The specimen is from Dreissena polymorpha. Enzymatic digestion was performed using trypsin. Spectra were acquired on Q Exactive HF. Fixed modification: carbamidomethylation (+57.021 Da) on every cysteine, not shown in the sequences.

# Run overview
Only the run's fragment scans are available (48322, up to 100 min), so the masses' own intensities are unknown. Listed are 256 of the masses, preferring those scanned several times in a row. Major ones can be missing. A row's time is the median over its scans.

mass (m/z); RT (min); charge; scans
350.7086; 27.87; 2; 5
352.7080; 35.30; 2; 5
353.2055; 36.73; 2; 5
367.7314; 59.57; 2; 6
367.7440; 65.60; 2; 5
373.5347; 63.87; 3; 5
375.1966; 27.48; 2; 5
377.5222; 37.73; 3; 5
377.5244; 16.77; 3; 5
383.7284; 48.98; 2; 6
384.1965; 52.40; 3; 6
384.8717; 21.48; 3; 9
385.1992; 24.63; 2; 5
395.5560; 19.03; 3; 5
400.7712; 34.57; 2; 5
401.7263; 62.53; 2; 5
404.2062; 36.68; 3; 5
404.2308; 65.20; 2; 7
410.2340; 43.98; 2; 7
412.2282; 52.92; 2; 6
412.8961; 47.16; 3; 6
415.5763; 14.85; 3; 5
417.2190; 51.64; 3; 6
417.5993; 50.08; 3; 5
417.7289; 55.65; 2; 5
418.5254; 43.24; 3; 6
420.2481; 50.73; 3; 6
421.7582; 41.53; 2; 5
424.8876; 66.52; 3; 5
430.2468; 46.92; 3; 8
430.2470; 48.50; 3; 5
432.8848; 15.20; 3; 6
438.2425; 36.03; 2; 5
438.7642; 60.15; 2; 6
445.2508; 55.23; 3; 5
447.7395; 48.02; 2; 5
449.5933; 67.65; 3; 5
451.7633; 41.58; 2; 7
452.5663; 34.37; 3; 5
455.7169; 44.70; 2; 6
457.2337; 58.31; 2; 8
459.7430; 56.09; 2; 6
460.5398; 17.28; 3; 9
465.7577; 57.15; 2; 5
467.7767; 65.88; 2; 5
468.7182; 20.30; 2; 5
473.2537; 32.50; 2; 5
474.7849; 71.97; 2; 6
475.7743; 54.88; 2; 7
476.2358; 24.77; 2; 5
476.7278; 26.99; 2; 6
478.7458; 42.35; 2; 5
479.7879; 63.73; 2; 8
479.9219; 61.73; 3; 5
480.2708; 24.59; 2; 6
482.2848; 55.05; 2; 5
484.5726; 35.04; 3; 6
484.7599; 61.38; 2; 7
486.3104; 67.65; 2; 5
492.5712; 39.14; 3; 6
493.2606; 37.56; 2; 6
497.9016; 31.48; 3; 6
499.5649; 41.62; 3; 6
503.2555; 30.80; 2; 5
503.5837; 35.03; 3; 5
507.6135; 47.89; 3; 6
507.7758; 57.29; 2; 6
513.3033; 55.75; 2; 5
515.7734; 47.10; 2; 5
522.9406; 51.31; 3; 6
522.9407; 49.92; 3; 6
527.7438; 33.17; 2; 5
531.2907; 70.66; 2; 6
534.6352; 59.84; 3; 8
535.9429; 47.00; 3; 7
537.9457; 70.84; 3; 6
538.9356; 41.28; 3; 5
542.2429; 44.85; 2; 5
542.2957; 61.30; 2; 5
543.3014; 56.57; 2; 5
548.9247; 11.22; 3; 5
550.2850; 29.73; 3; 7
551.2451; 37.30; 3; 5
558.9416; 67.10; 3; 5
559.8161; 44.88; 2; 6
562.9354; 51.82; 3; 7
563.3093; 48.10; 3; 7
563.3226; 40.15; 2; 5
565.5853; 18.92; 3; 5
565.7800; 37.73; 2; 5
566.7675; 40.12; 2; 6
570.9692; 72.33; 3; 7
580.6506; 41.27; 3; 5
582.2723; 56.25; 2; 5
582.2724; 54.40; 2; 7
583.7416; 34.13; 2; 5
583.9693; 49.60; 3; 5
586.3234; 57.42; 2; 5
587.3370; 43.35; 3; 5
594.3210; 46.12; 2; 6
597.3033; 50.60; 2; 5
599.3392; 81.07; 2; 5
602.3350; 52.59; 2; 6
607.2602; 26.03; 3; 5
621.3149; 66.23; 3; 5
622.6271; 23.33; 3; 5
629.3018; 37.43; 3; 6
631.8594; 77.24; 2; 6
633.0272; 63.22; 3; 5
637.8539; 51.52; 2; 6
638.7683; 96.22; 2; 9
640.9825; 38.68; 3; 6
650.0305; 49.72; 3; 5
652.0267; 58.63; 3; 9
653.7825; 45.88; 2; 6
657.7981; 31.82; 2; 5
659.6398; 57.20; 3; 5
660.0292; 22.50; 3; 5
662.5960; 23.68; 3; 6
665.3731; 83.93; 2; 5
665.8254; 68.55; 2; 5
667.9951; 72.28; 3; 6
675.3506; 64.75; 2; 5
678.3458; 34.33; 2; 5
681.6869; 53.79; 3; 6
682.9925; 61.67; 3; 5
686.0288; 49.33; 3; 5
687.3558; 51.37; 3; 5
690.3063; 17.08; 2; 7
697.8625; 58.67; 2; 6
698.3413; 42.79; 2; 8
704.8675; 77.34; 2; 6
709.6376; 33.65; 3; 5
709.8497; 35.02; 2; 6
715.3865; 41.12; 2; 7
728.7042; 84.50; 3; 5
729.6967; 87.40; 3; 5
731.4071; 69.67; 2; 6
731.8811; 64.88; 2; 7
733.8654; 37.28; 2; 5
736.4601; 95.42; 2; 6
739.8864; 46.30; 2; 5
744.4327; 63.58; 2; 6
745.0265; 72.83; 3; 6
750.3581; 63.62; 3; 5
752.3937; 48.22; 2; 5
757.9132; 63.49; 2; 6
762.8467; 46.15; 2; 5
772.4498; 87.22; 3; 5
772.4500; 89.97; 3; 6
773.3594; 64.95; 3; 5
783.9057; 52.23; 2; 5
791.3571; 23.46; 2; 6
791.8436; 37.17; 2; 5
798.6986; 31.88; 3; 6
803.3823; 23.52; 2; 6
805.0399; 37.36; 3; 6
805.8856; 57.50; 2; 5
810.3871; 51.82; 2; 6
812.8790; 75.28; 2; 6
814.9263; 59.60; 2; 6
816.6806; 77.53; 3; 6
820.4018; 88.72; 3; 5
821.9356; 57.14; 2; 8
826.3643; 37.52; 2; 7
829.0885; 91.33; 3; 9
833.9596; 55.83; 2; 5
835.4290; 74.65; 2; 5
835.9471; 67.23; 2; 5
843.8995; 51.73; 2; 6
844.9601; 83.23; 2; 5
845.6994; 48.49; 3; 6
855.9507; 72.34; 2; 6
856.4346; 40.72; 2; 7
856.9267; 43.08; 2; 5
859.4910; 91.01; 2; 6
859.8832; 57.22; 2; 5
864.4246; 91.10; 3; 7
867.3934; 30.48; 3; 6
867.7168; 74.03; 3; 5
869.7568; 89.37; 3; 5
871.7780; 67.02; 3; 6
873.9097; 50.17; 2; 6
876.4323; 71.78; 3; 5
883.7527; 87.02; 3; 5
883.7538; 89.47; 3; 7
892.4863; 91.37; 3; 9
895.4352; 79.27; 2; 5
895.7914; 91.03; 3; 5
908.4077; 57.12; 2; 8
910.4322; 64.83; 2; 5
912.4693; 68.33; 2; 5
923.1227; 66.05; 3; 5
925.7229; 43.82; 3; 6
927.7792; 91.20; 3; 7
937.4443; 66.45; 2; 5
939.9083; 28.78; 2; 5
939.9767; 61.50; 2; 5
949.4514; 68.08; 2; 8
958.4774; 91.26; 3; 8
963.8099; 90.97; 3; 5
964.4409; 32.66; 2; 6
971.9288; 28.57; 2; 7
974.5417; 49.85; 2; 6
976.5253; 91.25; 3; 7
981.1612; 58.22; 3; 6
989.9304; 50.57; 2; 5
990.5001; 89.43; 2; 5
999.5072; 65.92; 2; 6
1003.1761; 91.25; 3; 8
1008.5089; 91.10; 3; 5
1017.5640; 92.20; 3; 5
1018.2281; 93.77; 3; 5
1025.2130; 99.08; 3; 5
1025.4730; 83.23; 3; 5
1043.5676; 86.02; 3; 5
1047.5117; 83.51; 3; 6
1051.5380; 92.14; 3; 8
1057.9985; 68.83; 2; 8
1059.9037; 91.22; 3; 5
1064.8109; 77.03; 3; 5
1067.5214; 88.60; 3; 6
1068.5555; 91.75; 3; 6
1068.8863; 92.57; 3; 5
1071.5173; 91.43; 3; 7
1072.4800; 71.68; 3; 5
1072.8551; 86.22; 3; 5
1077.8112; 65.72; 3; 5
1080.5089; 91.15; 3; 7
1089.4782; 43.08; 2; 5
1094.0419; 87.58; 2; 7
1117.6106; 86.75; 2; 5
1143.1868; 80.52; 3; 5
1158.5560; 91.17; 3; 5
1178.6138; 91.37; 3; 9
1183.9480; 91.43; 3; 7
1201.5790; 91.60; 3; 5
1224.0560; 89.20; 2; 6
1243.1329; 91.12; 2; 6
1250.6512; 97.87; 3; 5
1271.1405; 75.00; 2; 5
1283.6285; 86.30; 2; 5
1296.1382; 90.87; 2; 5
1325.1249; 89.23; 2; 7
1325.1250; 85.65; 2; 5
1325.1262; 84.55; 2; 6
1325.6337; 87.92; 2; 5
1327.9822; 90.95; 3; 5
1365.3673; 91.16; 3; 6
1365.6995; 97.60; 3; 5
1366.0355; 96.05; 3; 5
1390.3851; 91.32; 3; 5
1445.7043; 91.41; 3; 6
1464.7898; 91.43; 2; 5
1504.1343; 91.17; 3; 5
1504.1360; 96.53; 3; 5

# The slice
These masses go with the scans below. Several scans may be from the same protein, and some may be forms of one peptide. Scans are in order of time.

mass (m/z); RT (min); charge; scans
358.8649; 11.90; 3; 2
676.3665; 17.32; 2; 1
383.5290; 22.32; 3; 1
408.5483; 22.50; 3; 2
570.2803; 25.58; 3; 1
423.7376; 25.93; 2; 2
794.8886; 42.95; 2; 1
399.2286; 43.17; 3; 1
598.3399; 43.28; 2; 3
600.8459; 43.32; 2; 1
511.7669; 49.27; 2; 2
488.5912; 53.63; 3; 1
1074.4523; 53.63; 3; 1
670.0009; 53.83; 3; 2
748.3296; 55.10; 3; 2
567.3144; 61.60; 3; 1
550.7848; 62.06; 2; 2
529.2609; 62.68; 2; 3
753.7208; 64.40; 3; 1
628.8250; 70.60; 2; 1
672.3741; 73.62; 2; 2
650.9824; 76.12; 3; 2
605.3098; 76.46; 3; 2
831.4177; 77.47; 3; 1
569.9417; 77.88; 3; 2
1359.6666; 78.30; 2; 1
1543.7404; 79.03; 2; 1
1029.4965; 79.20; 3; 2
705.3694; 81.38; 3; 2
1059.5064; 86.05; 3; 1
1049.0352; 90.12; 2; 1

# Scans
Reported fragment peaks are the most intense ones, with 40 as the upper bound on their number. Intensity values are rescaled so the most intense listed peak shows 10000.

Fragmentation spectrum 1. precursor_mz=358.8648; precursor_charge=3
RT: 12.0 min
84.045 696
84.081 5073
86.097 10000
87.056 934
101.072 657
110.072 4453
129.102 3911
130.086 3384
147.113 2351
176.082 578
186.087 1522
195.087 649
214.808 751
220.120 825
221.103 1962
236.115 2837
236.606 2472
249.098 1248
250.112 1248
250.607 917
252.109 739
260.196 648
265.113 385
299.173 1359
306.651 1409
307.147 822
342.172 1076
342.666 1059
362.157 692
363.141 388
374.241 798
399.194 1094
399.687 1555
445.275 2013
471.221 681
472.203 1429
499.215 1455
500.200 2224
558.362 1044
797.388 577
Marked peaks: 147.113: y1 +K, 260.196: y2 +I, 374.241: y3 +N, 445.275: y4 +A, 558.362: y5 +L, 129.102: y1-H2O, 130.086: y1-NH3, 249.098: b2-NH3, 362.157: b4-H2O, 363.141: b4-NH3, 499.215: b5-H2O, 500.200: b5-NH3, 250.112: b5-H2O^2, 250.607: b5-NH3^2, 306.651: b6-H2O^2, 307.147: b6-NH3^2, 342.172: b7-H2O^2, 342.666: b7-NH3^2, 797.388: b8-H2O, 399.194: b8-H2O^2, 399.687: b8-NH3^2, 101.072: a1, 186.087: internal-AN, 195.087: internal-HG, 252.109: internal-HGG, 299.173: internal-LAN, 84.045: Imm-Q-NH3, 84.081: Imm-K-NH3, 86.097: Imm-L/I, 87.056: Imm-N, 110.072: Imm-H
Potential peptides: {"QHGGHLANIK": "99%"}
Source protein: C-type lectin domain-containing protein (DPMN_160542, A0A9D4ENN9)

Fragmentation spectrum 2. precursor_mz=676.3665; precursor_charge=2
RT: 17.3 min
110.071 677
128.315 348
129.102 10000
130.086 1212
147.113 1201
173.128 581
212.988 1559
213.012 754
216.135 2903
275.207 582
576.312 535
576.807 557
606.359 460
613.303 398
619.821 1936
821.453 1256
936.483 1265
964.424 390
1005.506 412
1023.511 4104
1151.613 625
Marked peaks: 147.113: y1 +K, 275.207: y2 +K, 606.359: y5 +SLM, 821.453: y7 +SQ, 936.483: y8 +D, 1023.511: y9 +S, 1151.613: y10 +K, 576.312: y10^2, 619.821: y11^2 +S, 129.102: y1-H2O, 130.086: y1-NH3, 1005.506: y9-H2O, 173.128: a2, 216.135: internal-SK
Potential peptides: {"ISKSDSQSLMKK": "99%"}
Source protein: Arginine kinase (DPMN_045310, A0A9D4I1A3)

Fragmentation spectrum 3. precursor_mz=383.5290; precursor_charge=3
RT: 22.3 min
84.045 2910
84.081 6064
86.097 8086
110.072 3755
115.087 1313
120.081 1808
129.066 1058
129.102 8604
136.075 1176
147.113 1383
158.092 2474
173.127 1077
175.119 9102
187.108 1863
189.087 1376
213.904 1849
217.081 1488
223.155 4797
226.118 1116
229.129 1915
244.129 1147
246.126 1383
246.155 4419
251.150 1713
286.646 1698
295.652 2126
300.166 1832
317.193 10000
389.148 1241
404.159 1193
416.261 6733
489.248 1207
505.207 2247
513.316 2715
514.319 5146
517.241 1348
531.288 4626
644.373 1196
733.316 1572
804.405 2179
Marked peaks: 175.119: y1 +R, 246.155: y2 +A, 317.193: y3 +A, 416.261: y4 +V, 531.288: y5 +D, 644.373: y6 +I, 804.405: y7 +C, 217.081: b2 +TD, 505.207: b4 +KC, 733.316: b6 +ID, 158.092: y1-NH3, 229.129: y2-NH3, 300.166: y3-NH3, 189.087: a2, 244.129: internal-DK, 389.148: internal-CID, 404.159: internal-DKC, 517.241: internal-DKCI, 84.081: Imm-K-NH3, 86.097: Imm-L/I
Potential peptides: {"TDKCIDVAAR": "99%"}
Source protein: C-type lectin domain-containing protein (DPMN_160542, A0A9D4ENN9)

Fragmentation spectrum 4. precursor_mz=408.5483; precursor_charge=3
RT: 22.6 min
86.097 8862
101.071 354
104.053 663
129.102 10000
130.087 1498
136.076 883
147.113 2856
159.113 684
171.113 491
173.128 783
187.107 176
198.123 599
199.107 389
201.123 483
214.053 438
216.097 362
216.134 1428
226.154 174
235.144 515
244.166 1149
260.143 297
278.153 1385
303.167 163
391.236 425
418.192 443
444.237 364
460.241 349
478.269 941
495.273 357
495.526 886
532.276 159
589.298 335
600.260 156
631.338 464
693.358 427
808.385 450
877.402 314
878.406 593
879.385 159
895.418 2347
Compared with scan 2, this peptide measures about 128.10 Da lighter. The peaks in common include that scan's y1. Moved by the same mass: that scan's y5 to 478.269 (y4 here), y7 to 693.358 (y6 here), y8 to 808.385 (y7 here), y9 to 895.418 (y8 here).
Marked peaks: 147.113: y1 +K, 278.153: y2 +M, 391.236: y3 +L, 478.269: y4 +S, 693.358: y6 +SQ, 808.385: y7 +D, 895.418: y8 +S, 201.123: b2 +IS, 129.102: y1-H2O, 130.087: y1-NH3, 260.143: y2-H2O, 589.298: y5-NH3, 877.402: y8-H2O, 173.128: a2, 198.123: internal-SK-H2O, 216.097: internal-SQ, 216.134: internal-SK, 303.167: internal-SKS, 418.192: internal-SKSD, 86.097: Imm-L/I, 101.071: Imm-Q, 104.053: Imm-M
Potential peptides: {"ISKSDSQSLMK": "99%"}
Source protein: Arginine kinase (DPMN_045310, A0A9D4I1A3)

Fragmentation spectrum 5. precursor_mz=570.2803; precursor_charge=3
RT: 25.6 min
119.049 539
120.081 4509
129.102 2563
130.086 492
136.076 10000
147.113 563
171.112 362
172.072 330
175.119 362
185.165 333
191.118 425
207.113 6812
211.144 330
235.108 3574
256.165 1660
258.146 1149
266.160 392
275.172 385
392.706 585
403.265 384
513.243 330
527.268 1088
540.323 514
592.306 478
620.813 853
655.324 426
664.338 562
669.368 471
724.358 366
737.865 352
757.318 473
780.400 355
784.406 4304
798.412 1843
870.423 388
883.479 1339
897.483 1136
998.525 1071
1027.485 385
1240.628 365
Marked peaks: 147.113: y1 +K, 275.172: y2 +Q, 403.265: y3 +K, 540.323: y4 +H, 669.368: y5 +E, 798.412: y6 +E, 897.483: y7 +V, 998.525: y8 +T, 592.306: y11^2 +GGA, 1240.628: y12 +G, 620.813: y12^2, 664.338: y13^2 +S, 737.865: y14^2 +F, 235.108: b2 +YA, 129.102: y1-H2O, 130.086: y1-NH3, 258.146: y2-NH3, 780.400: y6-H2O, 655.324: y13-H2O^2, 207.113: a2, 172.072: internal-GGG, 266.160: internal-HK, 120.081: Imm-F, 136.076: Imm-Y
Potential peptides: {"YAFSGGGATVEEHKQK": "99%"}
Source protein: Tryptophan--tRNA ligase, cytoplasmic (DPMN_097311, A0A9D4R5M3)

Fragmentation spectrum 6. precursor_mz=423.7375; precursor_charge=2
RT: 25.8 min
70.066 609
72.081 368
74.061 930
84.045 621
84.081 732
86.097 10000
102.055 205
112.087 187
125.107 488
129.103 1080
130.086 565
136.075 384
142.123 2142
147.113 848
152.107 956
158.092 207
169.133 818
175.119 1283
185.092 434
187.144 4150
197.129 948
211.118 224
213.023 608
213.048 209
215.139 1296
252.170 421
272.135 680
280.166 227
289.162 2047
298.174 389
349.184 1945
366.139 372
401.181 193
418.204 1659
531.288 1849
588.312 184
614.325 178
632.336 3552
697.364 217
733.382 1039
Marked peaks: 175.119: y1 +R, 289.162: y2 +N, 418.204: y3 +E, 531.288: y4 +L, 632.336: y5 +T, 733.382: y6 +T, 215.139: b2 +LT, 158.092: y1-NH3, 272.135: y2-NH3, 401.181: y3-NH3, 614.325: y5-H2O, 197.129: b2-H2O, 298.174: b3-H2O, 187.144: a2, 74.061: Imm-T, 84.045: Imm-E-H2O, 86.097: Imm-L/I, 102.055: Imm-E, 112.087: Imm-R-NH3
Potential peptides: {"LTTLENR": "98%"}
Source protein: C-type lectin domain-containing protein (DPMN_160542, A0A9D4ENN9)

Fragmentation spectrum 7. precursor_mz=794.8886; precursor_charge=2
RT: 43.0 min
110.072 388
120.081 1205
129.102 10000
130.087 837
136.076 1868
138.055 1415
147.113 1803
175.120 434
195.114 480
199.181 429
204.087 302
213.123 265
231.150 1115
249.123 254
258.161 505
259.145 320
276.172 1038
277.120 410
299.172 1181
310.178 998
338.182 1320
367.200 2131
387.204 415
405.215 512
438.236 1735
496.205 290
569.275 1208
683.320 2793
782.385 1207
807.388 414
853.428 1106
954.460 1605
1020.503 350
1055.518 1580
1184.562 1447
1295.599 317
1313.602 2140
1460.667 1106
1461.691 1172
Marked peaks: 147.113: y1 +K, 310.178: y2 +Y, 367.200: y3 +G, 438.236: y4 +A, 569.275: y5 +M, 683.320: y6 +N, 782.385: y7 +V, 853.428: y8 +A, 954.460: y9 +T, 1055.518: y10 +T, 1184.562: y11 +E, 1313.602: y12 +E, 1460.667: y13 +F, 276.172: b2 +KF, 405.215: b3 +E, 807.388: b7, 1020.503: b9 +VN, 129.102: y1-H2O, 130.087: y1-NH3, 1295.599: y12-H2O, 258.161: b2-H2O, 259.145: b2-NH3, 387.204: b3-H2O, 249.123: internal-FE-CO, 277.120: internal-FE, 120.081: Imm-F, 136.076: Imm-Y
Potential peptides: {"KFEETTAVNMAGYK": "99%"}
Source protein: C-type lectin domain-containing protein (DPMN_160542, A0A9D4ENN9)

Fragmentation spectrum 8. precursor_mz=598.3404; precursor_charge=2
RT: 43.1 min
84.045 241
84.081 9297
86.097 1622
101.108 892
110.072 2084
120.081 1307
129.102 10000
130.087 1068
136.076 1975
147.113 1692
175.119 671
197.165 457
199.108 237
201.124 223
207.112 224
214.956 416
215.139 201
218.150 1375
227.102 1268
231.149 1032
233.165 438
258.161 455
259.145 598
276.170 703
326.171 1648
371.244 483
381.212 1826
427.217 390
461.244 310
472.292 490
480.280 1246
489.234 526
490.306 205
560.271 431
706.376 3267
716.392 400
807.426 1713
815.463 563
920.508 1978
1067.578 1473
Marked peaks: 147.113: y1 +K, 218.150: y2 +A, 381.212: y3 +Y, 480.280: y4 +V, 706.376: y6 +PE, 807.426: y7 +T, 920.508: y8 +L, 1067.578: y9 +F, 276.170: b2 +KF, 490.306: b4 +LT, 716.392: b6 +PE, 815.463: b7 +V, 129.102: y1-H2O, 130.087: y1-NH3, 201.124: y2-NH3, 258.161: b2-H2O, 259.145: b2-NH3, 371.244: b3-H2O, 472.292: b4-H2O, 101.108: a1, 199.108: internal-TP, 215.139: internal-LT, 227.102: internal-PE, 326.171: internal-PEV, 427.217: internal-TPEV, 489.234: internal-PEVY, 560.271: internal-PEVYA, 84.045: Imm-E-H2O, 84.081: Imm-K-NH3, 86.097: Imm-L/I, 120.081: Imm-F, 136.076: Imm-Y
Potential peptides: {"KFLTPEVYAK": "99%"}
Source protein: Arginine kinase (DPMN_045310, A0A9D4I1A3)

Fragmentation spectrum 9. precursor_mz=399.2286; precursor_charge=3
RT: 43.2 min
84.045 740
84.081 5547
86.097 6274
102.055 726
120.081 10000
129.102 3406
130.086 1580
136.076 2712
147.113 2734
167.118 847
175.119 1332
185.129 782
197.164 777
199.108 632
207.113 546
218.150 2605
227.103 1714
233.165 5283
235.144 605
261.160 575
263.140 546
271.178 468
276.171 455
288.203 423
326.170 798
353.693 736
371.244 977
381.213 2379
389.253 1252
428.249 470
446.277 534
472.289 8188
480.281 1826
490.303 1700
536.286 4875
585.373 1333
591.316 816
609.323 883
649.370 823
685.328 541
The same neutral mass as scan 8, at another charge and at about the same time. The peaks in common include that scan's b2, b4, y1, y2, y3 and y4.
Marked peaks: 147.113: y1 +K, 218.150: y2 +A, 381.213: y3 +Y, 480.281: y4 +V, 609.323: y5 +E, 353.693: y6^2 +P, 276.171: b2 +KF, 389.253: b3 +L, 490.303: b4 +T, 129.102: y1-H2O, 130.086: y1-NH3, 591.316: y5-H2O, 371.244: b3-H2O, 472.289: b4-H2O, 199.108: internal-TP, 227.103: internal-PE, 233.165: internal-FL-CO, 235.144: internal-VY-CO, 261.160: internal-FL, 263.140: internal-VY, 326.170: internal-PEV, 84.045: Imm-E-H2O, 84.081: Imm-K-NH3, 86.097: Imm-L/I, 102.055: Imm-E, 120.081: Imm-F, 136.076: Imm-Y
Potential peptides: {"KFLTPEVYAK": "99%"}
Source protein: Arginine kinase (DPMN_045310, A0A9D4I1A3)

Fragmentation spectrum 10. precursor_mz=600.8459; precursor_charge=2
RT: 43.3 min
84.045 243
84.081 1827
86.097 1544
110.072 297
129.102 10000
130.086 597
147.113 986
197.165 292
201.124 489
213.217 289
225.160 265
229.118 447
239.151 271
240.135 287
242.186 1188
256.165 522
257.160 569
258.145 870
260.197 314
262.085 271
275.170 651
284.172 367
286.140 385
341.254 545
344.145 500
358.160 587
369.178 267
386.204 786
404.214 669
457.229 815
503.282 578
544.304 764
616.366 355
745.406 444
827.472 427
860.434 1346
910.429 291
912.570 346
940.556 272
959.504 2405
Marked peaks: 147.113: y1 +K, 275.170: y2 +Q, 404.214: y3 +E, 503.282: y4 +V, 616.366: y5 +L, 745.406: y6 +E, 860.434: y7 +D, 959.504: y8 +V, 544.304: y9^2 +K, 242.186: b2 +LK, 341.254: b3 +V, 129.102: y1-H2O, 130.086: y1-NH3, 257.160: y2-H2O, 258.145: y2-NH3, 386.204: y3-H2O, 225.160: b2-NH3, 201.124: internal-VE-CO, 229.118: internal-VE, 344.145: internal-VDE, 358.160: internal-DEL, 457.229: internal-VDEL, 84.045: Imm-E-H2O, 84.081: Imm-K-NH3, 86.097: Imm-L/I
Potential peptides: {"LKVDELVEQK": "99%"}
Source protein: C-type lectin domain-containing protein (DPMN_160542, A0A9D4ENN9)

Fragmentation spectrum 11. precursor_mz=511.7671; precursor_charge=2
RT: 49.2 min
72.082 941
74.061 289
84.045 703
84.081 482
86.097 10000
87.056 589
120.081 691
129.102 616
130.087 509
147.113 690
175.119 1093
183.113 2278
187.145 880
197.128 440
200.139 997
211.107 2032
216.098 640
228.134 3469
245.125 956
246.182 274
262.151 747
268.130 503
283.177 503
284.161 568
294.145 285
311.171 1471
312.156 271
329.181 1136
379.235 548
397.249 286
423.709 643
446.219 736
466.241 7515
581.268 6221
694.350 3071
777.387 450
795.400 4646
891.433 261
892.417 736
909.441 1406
Marked peaks: 175.119: y1 +R, 262.151: y2 +S, 466.241: y4 +GF, 581.268: y5 +D, 694.350: y6 +L, 795.400: y7 +T, 909.441: y8 +N, 228.134: b2 +LN, 329.181: b3 +T, 245.125: y2-NH3, 777.387: y7-H2O, 891.433: y8-H2O, 892.417: y8-NH3, 446.219: y8-H2O^2, 211.107: b2-NH3, 311.171: b3-H2O, 312.156: b3-NH3, 200.139: a2, 216.098: internal-NT, 74.061: Imm-T, 86.097: Imm-L/I, 87.056: Imm-N, 120.081: Imm-F
Potential peptides: {"LNTLDGFSR": "99%"}
Source protein: C-type lectin domain-containing protein (DPMN_160542, A0A9D4ENN9)

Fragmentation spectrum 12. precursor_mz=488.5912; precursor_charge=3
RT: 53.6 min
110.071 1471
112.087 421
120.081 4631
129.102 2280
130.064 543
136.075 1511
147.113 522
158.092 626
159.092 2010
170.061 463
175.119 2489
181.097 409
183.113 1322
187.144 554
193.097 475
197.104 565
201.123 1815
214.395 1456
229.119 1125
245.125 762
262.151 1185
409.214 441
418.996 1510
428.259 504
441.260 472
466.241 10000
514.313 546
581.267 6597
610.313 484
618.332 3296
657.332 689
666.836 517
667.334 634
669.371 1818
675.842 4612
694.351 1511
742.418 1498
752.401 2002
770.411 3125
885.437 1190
Relative to scan 11, this peptide measures about 441.23 Da heavier. Recurring here: that scan's y1, y2, y4, y5 and y6. Moved by the same mass: scan 11's b2 to 669.371 (b6 here), b3 to 770.411 (b7 here).
Marked peaks: 175.119: y1 +R, 262.151: y2 +S, 409.214: y3 +F, 466.241: y4 +G, 581.267: y5 +D, 694.351: y6 +L, 618.332: y11^2, 675.842: y12^2 +D, 229.119: b2 +LD, 669.371: b6, 770.411: b7 +T, 158.092: y1-NH3, 245.125: y2-NH3, 666.836: y12-H2O^2, 667.334: y12-NH3^2, 752.401: b7-H2O, 201.123: a2, 742.418: a7, 441.260: internal-GRLN, 112.087: Imm-R-NH3, 120.081: Imm-F
Potential peptides: {"LDGRLNTLDGFSR": "99%"}
Source protein: C-type lectin domain-containing protein (DPMN_160542, A0A9D4ENN9)

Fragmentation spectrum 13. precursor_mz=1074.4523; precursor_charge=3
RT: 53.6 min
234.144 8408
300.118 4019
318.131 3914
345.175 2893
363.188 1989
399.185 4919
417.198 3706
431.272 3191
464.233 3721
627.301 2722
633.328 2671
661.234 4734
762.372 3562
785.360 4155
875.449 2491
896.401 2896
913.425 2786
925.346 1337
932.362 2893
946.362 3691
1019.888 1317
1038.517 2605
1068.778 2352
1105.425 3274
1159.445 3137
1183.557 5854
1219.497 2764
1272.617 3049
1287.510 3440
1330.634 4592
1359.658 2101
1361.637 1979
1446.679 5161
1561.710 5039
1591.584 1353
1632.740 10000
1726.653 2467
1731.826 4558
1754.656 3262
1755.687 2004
Marked peaks: 234.144: y2 +SK, 363.188: y3 +E, 464.233: y4 +T, 627.301: y5 +Y, 785.360: y7 +GT, 913.425: y8 +Q, 1183.557: y11 +GNV, 1330.634: y12 +F, 661.234: b5, 925.346: b7 +YT, 1159.445: b9 +SF, 1287.510: b10 +Q, 1591.584: b13 +GSC, 1754.656: b14 +Y, 946.362: b15^2 +H, 1019.888: b16^2 +F, 1105.425: b18^2 +GN, 345.175: y3-H2O, 896.401: y8-NH3, 1726.653: a14, 1068.778: prec-NH3^3, 300.118: internal-TES-H2O, 318.131: internal-TES
Potential peptides: {"NCRDDYTSFQGSCYHFGNVQGTYTESK": "99%"}
Source protein: C-type lectin domain-containing protein (DPMN_160542, A0A9D4ENN9)

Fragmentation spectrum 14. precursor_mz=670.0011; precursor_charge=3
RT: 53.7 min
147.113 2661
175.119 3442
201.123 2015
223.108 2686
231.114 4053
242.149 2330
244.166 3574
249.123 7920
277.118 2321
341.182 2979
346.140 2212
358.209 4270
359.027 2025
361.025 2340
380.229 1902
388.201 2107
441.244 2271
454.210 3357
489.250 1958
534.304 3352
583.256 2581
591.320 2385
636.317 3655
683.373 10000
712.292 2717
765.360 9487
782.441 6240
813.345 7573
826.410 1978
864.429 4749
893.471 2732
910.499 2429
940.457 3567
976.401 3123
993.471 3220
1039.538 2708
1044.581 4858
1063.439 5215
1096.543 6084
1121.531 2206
Marked peaks: none made
Potential peptides: no peptide assigned

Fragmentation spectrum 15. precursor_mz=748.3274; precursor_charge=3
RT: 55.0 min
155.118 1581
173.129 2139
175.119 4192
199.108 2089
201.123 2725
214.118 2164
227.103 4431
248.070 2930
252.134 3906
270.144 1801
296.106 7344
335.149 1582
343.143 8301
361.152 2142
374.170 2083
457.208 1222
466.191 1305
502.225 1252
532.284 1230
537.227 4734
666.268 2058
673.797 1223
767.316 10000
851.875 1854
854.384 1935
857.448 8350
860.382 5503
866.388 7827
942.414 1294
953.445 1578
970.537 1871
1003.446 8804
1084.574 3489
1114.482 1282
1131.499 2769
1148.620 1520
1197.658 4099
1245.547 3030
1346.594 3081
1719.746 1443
Marked peaks: 175.119: y1 +R, 335.149: y2 +C, 466.191: y3 +M, 537.227: y4 +A, 666.268: y5 +E, 767.316: y6 +T, 866.388: y7 +V, 1003.446: y8 +H, 502.225: y8^2, 1131.499: y9 +Q, 1245.547: y10 +N, 1346.594: y11 +T, 673.797: y11^2, 1719.746: y14 +PEF, 860.382: y14^2, 201.123: b2 +LS, 361.152: b3 +C, 1114.482: y9-NH3, 851.875: y14-NH3^2, 343.143: b3-H2O, 173.129: a2, 199.108: internal-PE-CO, 227.103: internal-PE, 248.070: internal-SC, 374.170: internal-PEF
Potential peptides: {"LSCYPEFTNQHVTEAMCR": "75%", "something else": "25%"}

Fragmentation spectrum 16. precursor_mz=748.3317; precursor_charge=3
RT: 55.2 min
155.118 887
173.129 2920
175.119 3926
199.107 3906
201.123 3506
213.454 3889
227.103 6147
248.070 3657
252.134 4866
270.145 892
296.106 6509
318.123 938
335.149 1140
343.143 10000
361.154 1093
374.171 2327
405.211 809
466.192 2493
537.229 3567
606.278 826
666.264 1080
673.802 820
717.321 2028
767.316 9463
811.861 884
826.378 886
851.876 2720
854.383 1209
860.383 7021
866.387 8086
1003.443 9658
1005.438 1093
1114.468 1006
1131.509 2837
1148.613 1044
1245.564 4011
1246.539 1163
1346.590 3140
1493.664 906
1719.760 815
Marked peaks: 175.119: y1 +R, 335.149: y2 +C, 466.192: y3 +M, 537.229: y4 +A, 666.264: y5 +E, 767.316: y6 +T, 866.387: y7 +V, 1003.443: y8 +H, 1131.509: y9 +Q, 1245.564: y10 +N, 1346.590: y11 +T, 673.802: y11^2, 1493.664: y12 +F, 811.861: y13^2 +E, 1719.760: y14 +P, 860.383: y14^2, 201.123: b2 +LS, 361.154: b3 +C, 318.123: y2-NH3, 1114.468: y9-NH3, 851.876: y14-NH3^2, 343.143: b3-H2O, 173.129: a2, 199.107: internal-PE-CO, 227.103: internal-PE, 248.070: internal-SC, 374.171: internal-PEF, 717.321: internal-PEFTNQ
Potential peptides: {"LSCYPEFTNQHVTEAMCR": "75%", "something else": "25%"}

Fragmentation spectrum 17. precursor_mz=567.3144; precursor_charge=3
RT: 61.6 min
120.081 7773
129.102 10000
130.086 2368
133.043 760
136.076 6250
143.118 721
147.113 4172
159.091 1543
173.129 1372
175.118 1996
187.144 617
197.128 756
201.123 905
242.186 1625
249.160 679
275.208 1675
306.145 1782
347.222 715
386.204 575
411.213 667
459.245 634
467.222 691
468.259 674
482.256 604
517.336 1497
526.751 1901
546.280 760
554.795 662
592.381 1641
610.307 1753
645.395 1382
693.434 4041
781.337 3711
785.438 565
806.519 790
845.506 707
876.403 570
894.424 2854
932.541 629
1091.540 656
Marked peaks: 147.113: y1 +K, 275.208: y2 +K, 592.381: y5 +GFL, 693.434: y6 +T, 347.222: y6^2, 806.519: y7 +L, 781.337: b7, 894.424: b8 +L, 129.102: y1-H2O, 130.086: y1-NH3, 876.403: b8-H2O, 1091.540: b10-NH3, 242.186: internal-LK, 306.145: internal-TGF, 120.081: Imm-F, 136.076: Imm-Y
Potential peptides: {"KDYTSGELLTGFLKK": "90%"}
Source protein: Tryptophan--tRNA ligase, cytoplasmic (DPMN_097311, A0A9D4R5M3)

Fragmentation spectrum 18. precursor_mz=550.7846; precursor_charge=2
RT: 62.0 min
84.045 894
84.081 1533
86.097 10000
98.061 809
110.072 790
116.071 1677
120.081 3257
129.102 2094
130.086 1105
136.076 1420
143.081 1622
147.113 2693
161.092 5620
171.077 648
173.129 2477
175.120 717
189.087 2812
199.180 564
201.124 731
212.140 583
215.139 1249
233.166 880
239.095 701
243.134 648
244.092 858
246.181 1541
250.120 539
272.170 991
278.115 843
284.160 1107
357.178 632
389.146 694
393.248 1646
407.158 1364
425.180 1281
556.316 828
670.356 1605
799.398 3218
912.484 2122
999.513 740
Marked peaks: 147.113: y1 +K, 246.181: y2 +V, 393.248: y3 +F, 556.316: y4 +Y, 670.356: y5 +N, 799.398: y6 +E, 912.484: y7 +L, 999.513: y8 +S, 189.087: b2 +TS, 129.102: y1-H2O, 130.086: y1-NH3, 171.077: b2-H2O, 284.160: b3-H2O, 161.092: a2, 173.129: internal-SL-CO, 201.124: internal-SL, 215.139: internal-LE-CO, 243.134: internal-LE, 244.092: internal-EN, 250.120: internal-NY-CO, 278.115: internal-NY, 357.178: internal-LEN, 389.146: internal-ENY-H2O, 407.158: internal-ENY, 425.180: internal-NYF, 84.045: Imm-E-H2O, 84.081: Imm-K-NH3, 86.097: Imm-L/I, 120.081: Imm-F, 136.076: Imm-Y
Potential peptides: {"TSLENYFVK": "99%"}
Source protein: C-type lectin domain-containing protein (DPMN_160542, A0A9D4ENN9)

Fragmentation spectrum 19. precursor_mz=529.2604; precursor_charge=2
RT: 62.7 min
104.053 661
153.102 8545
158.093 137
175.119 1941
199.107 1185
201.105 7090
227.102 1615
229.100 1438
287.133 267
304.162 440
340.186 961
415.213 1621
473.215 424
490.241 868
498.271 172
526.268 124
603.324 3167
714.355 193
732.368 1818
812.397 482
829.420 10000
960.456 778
Marked peaks: 175.119: y1 +R, 304.162: y2 +E, 490.241: y3 +W, 603.324: y4 +L, 732.368: y5 +E, 829.420: y6 +P, 415.213: y6^2, 960.456: y7 +M, 229.100: b2 +PM, 158.093: y1-NH3, 287.133: y2-NH3, 473.215: y3-NH3, 714.355: y5-H2O, 812.397: y6-NH3, 201.105: a2, 199.107: internal-PE-CO, 227.102: internal-PE, 340.186: internal-PEL, 526.268: internal-PELW, 104.053: Imm-M
Potential peptides: {"PMPELWER": "99%"}
Source protein: Arginine kinase (DPMN_045310, A0A9D4I1A3)

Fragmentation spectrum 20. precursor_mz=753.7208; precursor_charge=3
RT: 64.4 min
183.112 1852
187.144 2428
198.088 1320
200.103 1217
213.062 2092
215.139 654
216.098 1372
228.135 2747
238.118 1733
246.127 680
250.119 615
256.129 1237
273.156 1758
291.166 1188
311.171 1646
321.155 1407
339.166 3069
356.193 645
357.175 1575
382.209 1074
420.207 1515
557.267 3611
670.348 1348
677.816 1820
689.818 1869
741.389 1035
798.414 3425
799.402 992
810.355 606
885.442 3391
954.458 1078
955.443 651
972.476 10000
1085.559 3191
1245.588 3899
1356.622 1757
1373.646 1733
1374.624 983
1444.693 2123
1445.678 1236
Marked peaks: 291.166: y3 +GSK, 420.207: y4 +E, 557.267: y5 +H, 670.348: y6 +L, 741.389: y7 +A, 798.414: y8 +G, 885.442: y9 +S, 972.476: y10 +S, 1085.559: y11 +I, 1245.588: y12 +C, 1373.646: y13 +Q, 1444.693: y14 +A, 273.156: b2 +K[Carbamyl]T, 954.458: y10-H2O, 955.443: y10-NH3, 1356.622: y13-NH3, 256.129: b2-NH3, 356.193: b3-H2O, 357.175: b3-NH3, 187.144: internal-TL-CO, 198.088: internal-GGT-H2O, 200.103: internal-AQ, 215.139: internal-TL, 216.098: internal-GGT, 228.135: internal-LGG
Potential peptides: {"K[Carbamyl]TTLGGTLAQCISSGALHEGSK": "60%", "[Carbamyl]-KTTLGGTLAQCISSGALHEGSK": "30%"}
Source protein: Arginine kinase (DPMN_045310, A0A9D4I1A3)

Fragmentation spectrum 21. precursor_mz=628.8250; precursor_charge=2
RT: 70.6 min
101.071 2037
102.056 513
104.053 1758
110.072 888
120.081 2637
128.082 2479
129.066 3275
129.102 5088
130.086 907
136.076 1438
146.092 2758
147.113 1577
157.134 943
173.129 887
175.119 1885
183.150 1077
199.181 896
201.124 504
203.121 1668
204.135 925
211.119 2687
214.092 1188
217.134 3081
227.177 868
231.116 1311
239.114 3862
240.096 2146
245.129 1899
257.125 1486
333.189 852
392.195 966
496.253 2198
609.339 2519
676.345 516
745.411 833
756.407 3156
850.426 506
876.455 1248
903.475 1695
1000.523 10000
Marked peaks: 175.119: y1 +R, 333.189: y3 +TG, 496.253: y4 +Y, 609.339: y5 +L, 756.407: y6 +F, 903.475: y7 +F, 1000.523: y8 +P, 257.125: b2 +QQ, 239.114: b2-H2O, 240.096: b2-NH3, 101.071: a1, 217.134: internal-PF-CO, 245.129: internal-PF, 392.195: internal-PFF, 120.081: Imm-F, 136.076: Imm-Y
Potential peptides: {"QQPFFLYTGR": "99%"}
Source protein: Tryptophan--tRNA ligase, cytoplasmic (DPMN_097311, A0A9D4R5M3)

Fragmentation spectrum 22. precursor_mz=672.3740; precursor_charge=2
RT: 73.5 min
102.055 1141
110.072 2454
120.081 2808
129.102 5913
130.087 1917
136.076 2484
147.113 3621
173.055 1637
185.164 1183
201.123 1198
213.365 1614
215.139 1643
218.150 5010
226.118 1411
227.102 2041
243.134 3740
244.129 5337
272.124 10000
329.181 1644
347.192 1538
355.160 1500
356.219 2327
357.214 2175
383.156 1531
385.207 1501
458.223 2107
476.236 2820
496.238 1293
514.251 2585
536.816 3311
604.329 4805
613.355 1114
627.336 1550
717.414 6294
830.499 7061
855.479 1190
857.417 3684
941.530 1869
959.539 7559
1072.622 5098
Marked peaks: 147.113: y1 +K, 218.150: y2 +A, 347.192: y3 +E, 476.236: y4 +E, 604.329: y5 +K, 717.414: y6 +I, 830.499: y7 +I, 959.539: y8 +E, 1072.622: y9 +L, 536.816: y9^2, 173.055: b2 +N[Deamidated]G, 272.124: b3 +V, 385.207: b4 +L, 514.251: b5 +E, 627.336: b6 +I, 129.102: y1-H2O, 130.087: y1-NH3, 201.123: y2-NH3, 329.181: y3-H2O, 458.223: y4-H2O, 941.530: y8-H2O, 496.238: b5-H2O, 244.129: a3, 357.214: a4, 215.139: internal-LE-CO, 243.134: internal-LE, 356.219: internal-LEI, 102.055: Imm-E
Potential peptides: {"N[Deamidated]GVLEIIKEEAK": "99%"}
Source protein: Arginine kinase (DPMN_045310, A0A9D4I1A3)

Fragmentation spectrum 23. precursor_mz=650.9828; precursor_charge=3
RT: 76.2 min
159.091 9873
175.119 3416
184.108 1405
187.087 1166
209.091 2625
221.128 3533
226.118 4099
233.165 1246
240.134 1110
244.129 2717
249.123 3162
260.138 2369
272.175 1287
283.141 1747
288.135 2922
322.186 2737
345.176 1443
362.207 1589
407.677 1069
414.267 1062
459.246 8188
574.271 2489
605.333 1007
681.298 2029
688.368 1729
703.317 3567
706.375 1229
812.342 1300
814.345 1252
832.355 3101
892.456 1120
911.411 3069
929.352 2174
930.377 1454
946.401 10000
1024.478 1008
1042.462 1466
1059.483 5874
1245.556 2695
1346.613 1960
Marked peaks: 175.119: y1 +R, 322.186: y2 +F, 459.246: y3 +H, 574.271: y4 +D, 703.317: y5 +E, 832.355: y6 +E, 946.401: y7 +N, 1059.483: y8 +L, 1245.556: y9 +W, 1346.613: y10 +T, 244.129: b2 +DK, 345.176: b3 +T, 605.333: b5 +FL, 706.375: b6 +T, 892.456: b7 +W, 814.345: y6-H2O, 407.677: y6-H2O^2, 1042.462: y8-NH3, 226.118: b2-H2O, 688.368: b6-H2O, 221.128: internal-TF-CO, 249.123: internal-TF, 260.138: internal-TW-CO, 288.135: internal-TW, 362.207: internal-TFL, 159.091: Imm-W
Potential peptides: {"DKTFLTWLNEEDHFR": "99%"}
Source protein: Arginine kinase (DPMN_045310, A0A9D4I1A3)

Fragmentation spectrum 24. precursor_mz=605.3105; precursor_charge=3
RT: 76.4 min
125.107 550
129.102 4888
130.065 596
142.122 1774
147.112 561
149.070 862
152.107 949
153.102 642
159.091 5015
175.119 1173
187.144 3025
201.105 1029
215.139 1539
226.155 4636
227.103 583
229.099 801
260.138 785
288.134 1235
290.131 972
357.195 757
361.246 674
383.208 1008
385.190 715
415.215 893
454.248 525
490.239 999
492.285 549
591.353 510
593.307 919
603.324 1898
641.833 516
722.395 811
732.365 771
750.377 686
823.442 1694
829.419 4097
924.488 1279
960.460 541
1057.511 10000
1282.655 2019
Compared with scan 19, the neutral mass is about 756.40 Da heavier. Shared peaks include that scan's y1, y3, y4, y5, y6, y6^2 and y7.
Marked peaks: 175.119: y1 +R, 490.239: y3 +WE, 603.324: y4 +L, 732.365: y5 +E, 829.419: y6 +P, 415.215: y6^2, 960.460: y7 +M, 1057.511: y8 +P, 593.307: y9^2 +K, 1282.655: y10 +P, 641.833: y10^2, 215.139: b2 +LT, 383.208: b3-H2O, 187.144: a2, 201.105: internal-MP-CO, 226.155: internal-PK, 227.103: internal-PE, 229.099: internal-MP, 260.138: internal-TW-CO, 288.134: internal-TW, 357.195: internal-MPK, 454.248: internal-MPKP, 159.091: Imm-W
Potential peptides: {"LTWMPKPMPELWER": "99%"}
Source protein: Arginine kinase (DPMN_045310, A0A9D4I1A3)

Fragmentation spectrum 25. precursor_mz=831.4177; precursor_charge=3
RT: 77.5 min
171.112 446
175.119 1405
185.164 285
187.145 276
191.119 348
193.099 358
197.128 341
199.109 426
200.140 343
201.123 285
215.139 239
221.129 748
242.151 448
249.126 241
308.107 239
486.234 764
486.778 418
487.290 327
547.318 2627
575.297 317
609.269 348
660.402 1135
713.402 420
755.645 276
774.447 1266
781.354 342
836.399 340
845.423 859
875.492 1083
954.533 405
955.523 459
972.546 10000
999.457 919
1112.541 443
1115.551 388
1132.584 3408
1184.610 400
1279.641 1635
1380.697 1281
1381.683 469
Marked peaks: 175.119: y1 +R, 547.318: y5, 660.402: y6 +L, 774.447: y7 +N, 875.492: y8 +T, 972.546: y9 +P, 486.778: y9^2, 1132.584: y10 +C, 1279.641: y11 +F, 1380.697: y12 +T, 609.269: b5, 836.399: b8 +GLG, 999.457: b9 +Y, 1112.541: b10 +L, 954.533: y9-H2O, 955.523: y9-NH3, 1115.551: y10-NH3, 191.119: a2, 171.112: internal-GL, 187.145: internal-LT-CO, 197.128: internal-LT-H2O, 199.109: internal-PT, 200.140: internal-AK, 215.139: internal-LT, 308.107: internal-FC
Potential peptides: {"FAKM[Oxidation]DGLGYLTFCPTNLGTTLR": "99%"}
Source protein: Arginine kinase (DPMN_045310, A0A9D4I1A3)

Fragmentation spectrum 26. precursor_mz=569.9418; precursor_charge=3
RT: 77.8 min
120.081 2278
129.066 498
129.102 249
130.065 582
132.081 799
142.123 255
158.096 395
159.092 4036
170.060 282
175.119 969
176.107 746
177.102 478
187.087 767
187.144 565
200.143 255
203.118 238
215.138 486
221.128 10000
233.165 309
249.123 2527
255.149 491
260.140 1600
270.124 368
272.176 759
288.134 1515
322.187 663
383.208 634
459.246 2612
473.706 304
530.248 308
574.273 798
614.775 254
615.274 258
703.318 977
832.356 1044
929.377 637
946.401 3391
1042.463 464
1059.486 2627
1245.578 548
Relative to scan 23, this peptide measures about 243.12 Da lighter. Recurring here: scan 23's y1, y2, y3, y4, y5, y6, y7 and y8.
Marked peaks: 175.119: y1 +R, 322.187: y2 +F, 459.246: y3 +H, 574.273: y4 +D, 703.318: y5 +E, 832.356: y6 +E, 946.401: y7 +N, 473.706: y7^2, 1059.486: y8 +L, 530.248: y8^2, 249.123: b2 +TF, 929.377: y7-NH3, 1042.463: y8-NH3, 614.775: y9-NH3^2, 221.128: a2, 187.144: internal-LT-CO, 215.138: internal-LT, 260.140: internal-TW-CO, 270.124: internal-TW-H2O, 288.134: internal-TW, 120.081: Imm-F, 159.092: Imm-W, 615.274: y9-NH3^2 M+1
Potential peptides: {"TFLTWLNEEDHFR": "99%"}
Source protein: Arginine kinase (DPMN_045310, A0A9D4I1A3)

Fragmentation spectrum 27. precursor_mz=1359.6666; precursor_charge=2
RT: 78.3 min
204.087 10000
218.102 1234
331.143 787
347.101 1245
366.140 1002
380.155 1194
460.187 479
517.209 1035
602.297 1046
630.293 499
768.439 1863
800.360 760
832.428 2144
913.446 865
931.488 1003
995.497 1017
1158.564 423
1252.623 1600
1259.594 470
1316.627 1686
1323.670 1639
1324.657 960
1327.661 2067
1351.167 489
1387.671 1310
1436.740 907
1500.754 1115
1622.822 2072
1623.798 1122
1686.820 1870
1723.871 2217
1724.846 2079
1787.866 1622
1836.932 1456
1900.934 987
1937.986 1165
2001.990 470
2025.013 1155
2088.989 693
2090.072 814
Marked peaks: 832.428: y7, 995.497: y8 +Y, 1158.564: y9 +Y, 1259.594: y10 +T, 1316.627: y11 +G, 1387.671: y12 +A, 1500.754: y13 +L, 1686.820: y15 +GE, 1787.866: y16 +T, 1900.934: y17 +L, 2001.990: y18 +T, 331.143: b3 +LGC, 460.187: b4 +E, 517.209: b5 +G, 630.293: b6 +L, 768.439: y7-CH4SO, 1323.670: y12-CH4SO, 1622.822: y15-CH4SO, 1723.871: y16-CH4SO, 1937.986: y18-CH4SO, 800.360: b8-H2O, 913.446: b9-H2O, 602.297: a6, 1327.661: prec-CH4SO^2, 347.101: internal-GCE
Potential peptides: {"LGCEGLSTLTGELAGTYYPLRGM[Oxidation]DK": "99%"}
Source protein: Arginine kinase (DPMN_045310, A0A9D4I1A3)

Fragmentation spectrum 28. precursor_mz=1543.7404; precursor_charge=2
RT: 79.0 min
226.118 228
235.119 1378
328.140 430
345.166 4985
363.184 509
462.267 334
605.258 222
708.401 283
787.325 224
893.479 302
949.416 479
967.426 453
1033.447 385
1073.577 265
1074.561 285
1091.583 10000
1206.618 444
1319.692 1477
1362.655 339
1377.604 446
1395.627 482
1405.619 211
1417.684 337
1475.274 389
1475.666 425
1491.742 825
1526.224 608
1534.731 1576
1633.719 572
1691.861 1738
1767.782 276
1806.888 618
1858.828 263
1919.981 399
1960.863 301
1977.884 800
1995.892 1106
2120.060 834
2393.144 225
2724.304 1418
Marked peaks: 462.267: y4, 708.401: y6 +FV, 893.479: y8 +GQ, 1091.583: y10 +PT, 1206.618: y11 +D, 1319.692: y12 +L, 1491.742: y14 +GD, 1691.861: y16 +SL, 1806.888: y17 +D, 1919.981: y18 +I, 2120.060: y20 +AE, 2393.144: y23 +GTD, 235.119: b2 +HP, 363.184: b3 +Q, 967.426: b9, 1395.627: b13, 1767.782: b17, 1995.892: b19 +LD, 2724.304: b26, 1362.655: b26^2, 1073.577: y10-H2O, 1074.561: y10-NH3, 1417.684: y13-NH3, 345.166: b3-H2O, 949.416: b9-H2O, 1377.604: b13-H2O, 1977.884: b19-H2O, 1534.731: prec-H2O^2, 226.118: internal-PQ, 605.258: internal-PSFGTD
Potential peptides: {"HPQPSFGTDAEIDSLGDLDPTGQFVVSTR": "99%"}
Source protein: Arginine kinase (DPMN_045310, A0A9D4I1A3)

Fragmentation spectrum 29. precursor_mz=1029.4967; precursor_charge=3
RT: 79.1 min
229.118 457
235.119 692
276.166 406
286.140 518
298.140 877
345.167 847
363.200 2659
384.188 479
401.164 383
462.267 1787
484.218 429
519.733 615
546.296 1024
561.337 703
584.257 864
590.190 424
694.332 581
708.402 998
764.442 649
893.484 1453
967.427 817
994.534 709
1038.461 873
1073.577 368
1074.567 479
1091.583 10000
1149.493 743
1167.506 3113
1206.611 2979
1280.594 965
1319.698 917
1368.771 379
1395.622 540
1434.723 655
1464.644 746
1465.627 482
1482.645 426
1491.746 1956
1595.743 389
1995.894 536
The same neutral mass as scan 28, at another charge and at about the same time. Shared peaks include that scan's b19, y4, y6, y8, y10, y11, y12 and y14.
Marked peaks: 276.166: y2 +TR, 363.200: y3 +S, 462.267: y4 +V, 561.337: y5 +V, 708.402: y6 +F, 893.484: y8 +GQ, 994.534: y9 +T, 1091.583: y10 +P, 546.296: y10^2, 1206.611: y11 +D, 1319.698: y12 +L, 1434.723: y13 +D, 1491.746: y14 +G, 235.119: b2 +HP, 694.332: b6, 967.427: b9 +GTD, 484.218: b9^2, 1038.461: b10 +A, 519.733: b10^2, 1167.506: b11 +E, 584.257: b11^2, 1280.594: b12 +I, 1395.622: b13 +D, 1482.645: b14 +S, 1595.743: b15 +L, 1995.894: b19, 1073.577: y10-H2O, 1074.567: y10-NH3, 345.167: b3-H2O, 1149.493: b11-H2O, 1464.644: b14-H2O, 1465.627: b14-NH3, 229.118: internal-ID, 286.140: internal-LGD, 384.188: internal-PTGQ, 401.164: internal-GDLD
Potential peptides: {"HPQPSFGTDAEIDSLGDLDPTGQFVVSTR": "99%"}
Source protein: Arginine kinase (DPMN_045310, A0A9D4I1A3)

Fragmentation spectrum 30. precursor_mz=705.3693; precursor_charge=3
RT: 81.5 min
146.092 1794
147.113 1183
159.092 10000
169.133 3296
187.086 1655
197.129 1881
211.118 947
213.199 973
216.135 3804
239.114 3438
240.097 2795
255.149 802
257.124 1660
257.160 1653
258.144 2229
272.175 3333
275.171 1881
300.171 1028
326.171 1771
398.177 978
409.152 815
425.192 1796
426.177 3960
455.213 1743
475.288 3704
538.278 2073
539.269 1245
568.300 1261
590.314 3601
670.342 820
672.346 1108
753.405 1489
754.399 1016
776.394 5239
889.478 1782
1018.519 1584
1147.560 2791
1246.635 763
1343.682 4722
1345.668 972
Marked peaks: 147.113: y1 +K, 275.171: y2 +Q, 475.288: y4 +SL, 590.314: y5 +D, 776.394: y6 +W, 889.478: y7 +L, 1018.519: y8 +E, 1147.560: y9 +E, 1246.635: y10 +V, 1343.682: y11 +P, 672.346: y11^2, 257.124: b2 +QQ, 257.160: y2-H2O, 258.144: y2-NH3, 239.114: b2-H2O, 240.097: b2-NH3, 425.192: b3-H2O, 426.177: b3-NH3, 538.278: b4-H2O, 753.405: b6-H2O, 169.133: internal-PV-CO, 197.129: internal-PV, 216.135: internal-SK, 272.175: internal-WI-CO, 300.171: internal-WI, 326.171: internal-PVE, 455.213: internal-PVEE, 568.300: internal-PVEEL, 159.092: Imm-W
Potential peptides: {"QQWISKPVEELWDSLQK": "99%"}
Source protein: Arginine kinase (DPMN_045310, A0A9D4I1A3)

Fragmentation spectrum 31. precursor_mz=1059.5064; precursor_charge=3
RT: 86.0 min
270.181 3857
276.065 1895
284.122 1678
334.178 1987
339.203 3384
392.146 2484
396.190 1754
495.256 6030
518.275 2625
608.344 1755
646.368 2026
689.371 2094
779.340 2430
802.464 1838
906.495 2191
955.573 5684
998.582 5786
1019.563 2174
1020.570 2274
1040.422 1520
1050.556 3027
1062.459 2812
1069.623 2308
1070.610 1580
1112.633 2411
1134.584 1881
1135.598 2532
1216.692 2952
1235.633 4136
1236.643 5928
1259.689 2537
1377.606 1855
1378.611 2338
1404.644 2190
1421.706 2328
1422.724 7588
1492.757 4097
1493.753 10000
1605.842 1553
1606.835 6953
Marked peaks: 518.275: y4, 689.371: y5 +K[Carbamyl], 802.464: y6 +I, 998.582: y8 +PV, 1112.633: y9 +N, 1259.689: y10 +F, 270.181: b3 +VGI, 779.340: b7, 1062.459: b10 +PDA, 284.122: internal-PDA, 334.178: internal-GIY, 392.146: internal-FED
Potential peptides: {"VGIYACDPDAYTTFEDVFNPVIK[Carbamyl]AYHK": "35%", "something else": "65%"}
Source protein: Arginine kinase (DPMN_045310, A0A9D4I1A3), if the peptide is right

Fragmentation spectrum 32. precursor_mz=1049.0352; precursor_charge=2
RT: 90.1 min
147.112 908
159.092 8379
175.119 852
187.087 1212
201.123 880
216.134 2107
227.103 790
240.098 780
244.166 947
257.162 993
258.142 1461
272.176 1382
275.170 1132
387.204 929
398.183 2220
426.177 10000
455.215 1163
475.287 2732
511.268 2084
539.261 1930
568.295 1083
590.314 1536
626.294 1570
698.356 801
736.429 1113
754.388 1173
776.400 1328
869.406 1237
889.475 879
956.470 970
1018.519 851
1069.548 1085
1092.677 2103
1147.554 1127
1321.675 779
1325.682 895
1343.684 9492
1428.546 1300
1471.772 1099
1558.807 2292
Against scan 30, this peptide measures about 17.03 Da lighter. The peaks in common include that scan's y2, y4, y5, y6, y7, y8, y9 and y11. Shifted by that mass: that scan's b2 to 240.098.
Marked peaks: 147.112: y1 +K, 275.170: y2 +Q, 475.287: y4 +SL, 590.314: y5 +D, 776.400: y6 +W, 889.475: y7 +L, 1018.519: y8 +E, 1147.554: y9 +E, 1343.684: y11 +PV, 1471.772: y12 +K, 1558.807: y13 +S, 240.098: b2 +[Gln->pyro-Glu]-QQ, 426.177: b3 +W, 539.261: b4 +I, 626.294: b5 +S, 754.388: b6 +K, 1321.675: b11, 257.162: y2-H2O, 258.142: y2-NH3, 1325.682: y11-H2O, 398.183: a3, 511.268: a4, 201.123: internal-IS, 216.134: internal-SK, 387.204: internal-WIS, 455.215: internal-PVEE, 568.295: internal-PVEEL, 159.092: Imm-W
Potential peptides: {"[Gln->pyro-Glu]-QQWISKPVEELWDSLQK": "99%"}
Source protein: Arginine kinase (DPMN_045310, A0A9D4I1A3)

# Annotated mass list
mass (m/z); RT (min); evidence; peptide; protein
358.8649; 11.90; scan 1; QHGGHLANIK; C-type lectin domain-containing protein (A0A9D4ENN9)
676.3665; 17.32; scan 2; ISKSDSQSLMKK; Arginine kinase (A0A9D4I1A3)
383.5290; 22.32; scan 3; TDKCIDVAAR; C-type lectin domain-containing protein (A0A9D4ENN9)
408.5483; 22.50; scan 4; ISKSDSQSLMK; Arginine kinase (A0A9D4I1A3)
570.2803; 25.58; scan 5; YAFSGGGATVEEHKQK; Tryptophan--tRNA ligase, cytoplasmic (A0A9D4R5M3)
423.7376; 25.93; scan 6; LTTLENR; C-type lectin domain-containing protein (A0A9D4ENN9)
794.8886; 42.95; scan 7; KFEETTAVNMAGYK; C-type lectin domain-containing protein (A0A9D4ENN9)
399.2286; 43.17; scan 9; KFLTPEVYAK; Arginine kinase (A0A9D4I1A3)
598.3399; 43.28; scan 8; KFLTPEVYAK; Arginine kinase (A0A9D4I1A3)
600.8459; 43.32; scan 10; LKVDELVEQK; C-type lectin domain-containing protein (A0A9D4ENN9)
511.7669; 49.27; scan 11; LNTLDGFSR; C-type lectin domain-containing protein (A0A9D4ENN9)
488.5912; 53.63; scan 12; LDGRLNTLDGFSR; C-type lectin domain-containing protein (A0A9D4ENN9)
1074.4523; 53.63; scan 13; NCRDDYTSFQGSCYHFGNVQGTYTESK; C-type lectin domain-containing protein (A0A9D4ENN9)
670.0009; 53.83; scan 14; unknown; -
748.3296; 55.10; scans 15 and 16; LSCYPEFTNQHVTEAMCR (uncertain); -
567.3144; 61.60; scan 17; KDYTSGELLTGFLKK; Tryptophan--tRNA ligase, cytoplasmic (A0A9D4R5M3)
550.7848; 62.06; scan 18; TSLENYFVK; C-type lectin domain-containing protein (A0A9D4ENN9)
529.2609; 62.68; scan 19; PMPELWER; Arginine kinase (A0A9D4I1A3)
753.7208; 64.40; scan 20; K[Carbamyl]TTLGGTLAQCISSGALHEGSK (site uncertain); Arginine kinase (A0A9D4I1A3)
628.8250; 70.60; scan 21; QQPFFLYTGR; Tryptophan--tRNA ligase, cytoplasmic (A0A9D4R5M3)
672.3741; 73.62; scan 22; N[Deamidated]GVLEIIKEEAK; Arginine kinase (A0A9D4I1A3)
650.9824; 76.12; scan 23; DKTFLTWLNEEDHFR; Arginine kinase (A0A9D4I1A3)
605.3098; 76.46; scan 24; LTWMPKPMPELWER; Arginine kinase (A0A9D4I1A3)
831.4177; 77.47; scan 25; FAKM[Oxidation]DGLGYLTFCPTNLGTTLR; Arginine kinase (A0A9D4I1A3)
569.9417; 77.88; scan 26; TFLTWLNEEDHFR; Arginine kinase (A0A9D4I1A3)
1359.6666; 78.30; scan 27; LGCEGLSTLTGELAGTYYPLRGM[Oxidation]DK; Arginine kinase (A0A9D4I1A3)
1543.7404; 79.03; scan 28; HPQPSFGTDAEIDSLGDLDPTGQFVVSTR; Arginine kinase (A0A9D4I1A3)
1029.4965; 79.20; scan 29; HPQPSFGTDAEIDSLGDLDPTGQFVVSTR; Arginine kinase (A0A9D4I1A3)
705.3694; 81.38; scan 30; QQWISKPVEELWDSLQK; Arginine kinase (A0A9D4I1A3)
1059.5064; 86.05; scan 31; VGIYACDPDAYTTFEDVFNPVIK[Carbamyl]AYHK (only a guess); Arginine kinase (A0A9D4I1A3), if the peptide is right
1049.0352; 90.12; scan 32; [Gln->pyro-Glu]-QQWISKPVEELWDSLQK; Arginine kinase (A0A9D4I1A3)

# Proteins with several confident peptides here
- Scans 1, 3, 6, 7, 10, 11, 12, 13 and 18: 9 peptides of C-type lectin domain-containing protein (DPMN_160542, A0A9D4ENN9). These scans cover residues 102-108, 208-217, 251-264, 302-314, 323-359 and 364-382 of its 459 residues.
- Scans 2, 4, 8, 9, 19, 20, 22, 23, 24, 25, 26, 27, 28, 29, 30 and 32: 13 peptides of Arginine kinase (DPMN_045310, A0A9D4I1A3). These scans cover residues 51-67, 90-111, 149-177, 204-228, 268-282, 312-333 and 397-443 of its 765 residues. Scan 31 may belong here too.
- Scans 5, 17 and 21: 3 peptides of Tryptophan--tRNA ligase, cytoplasmic (DPMN_097311, A0A9D4R5M3). These scans cover residues 92-101, 314-329 and 357-371 of its 409 residues.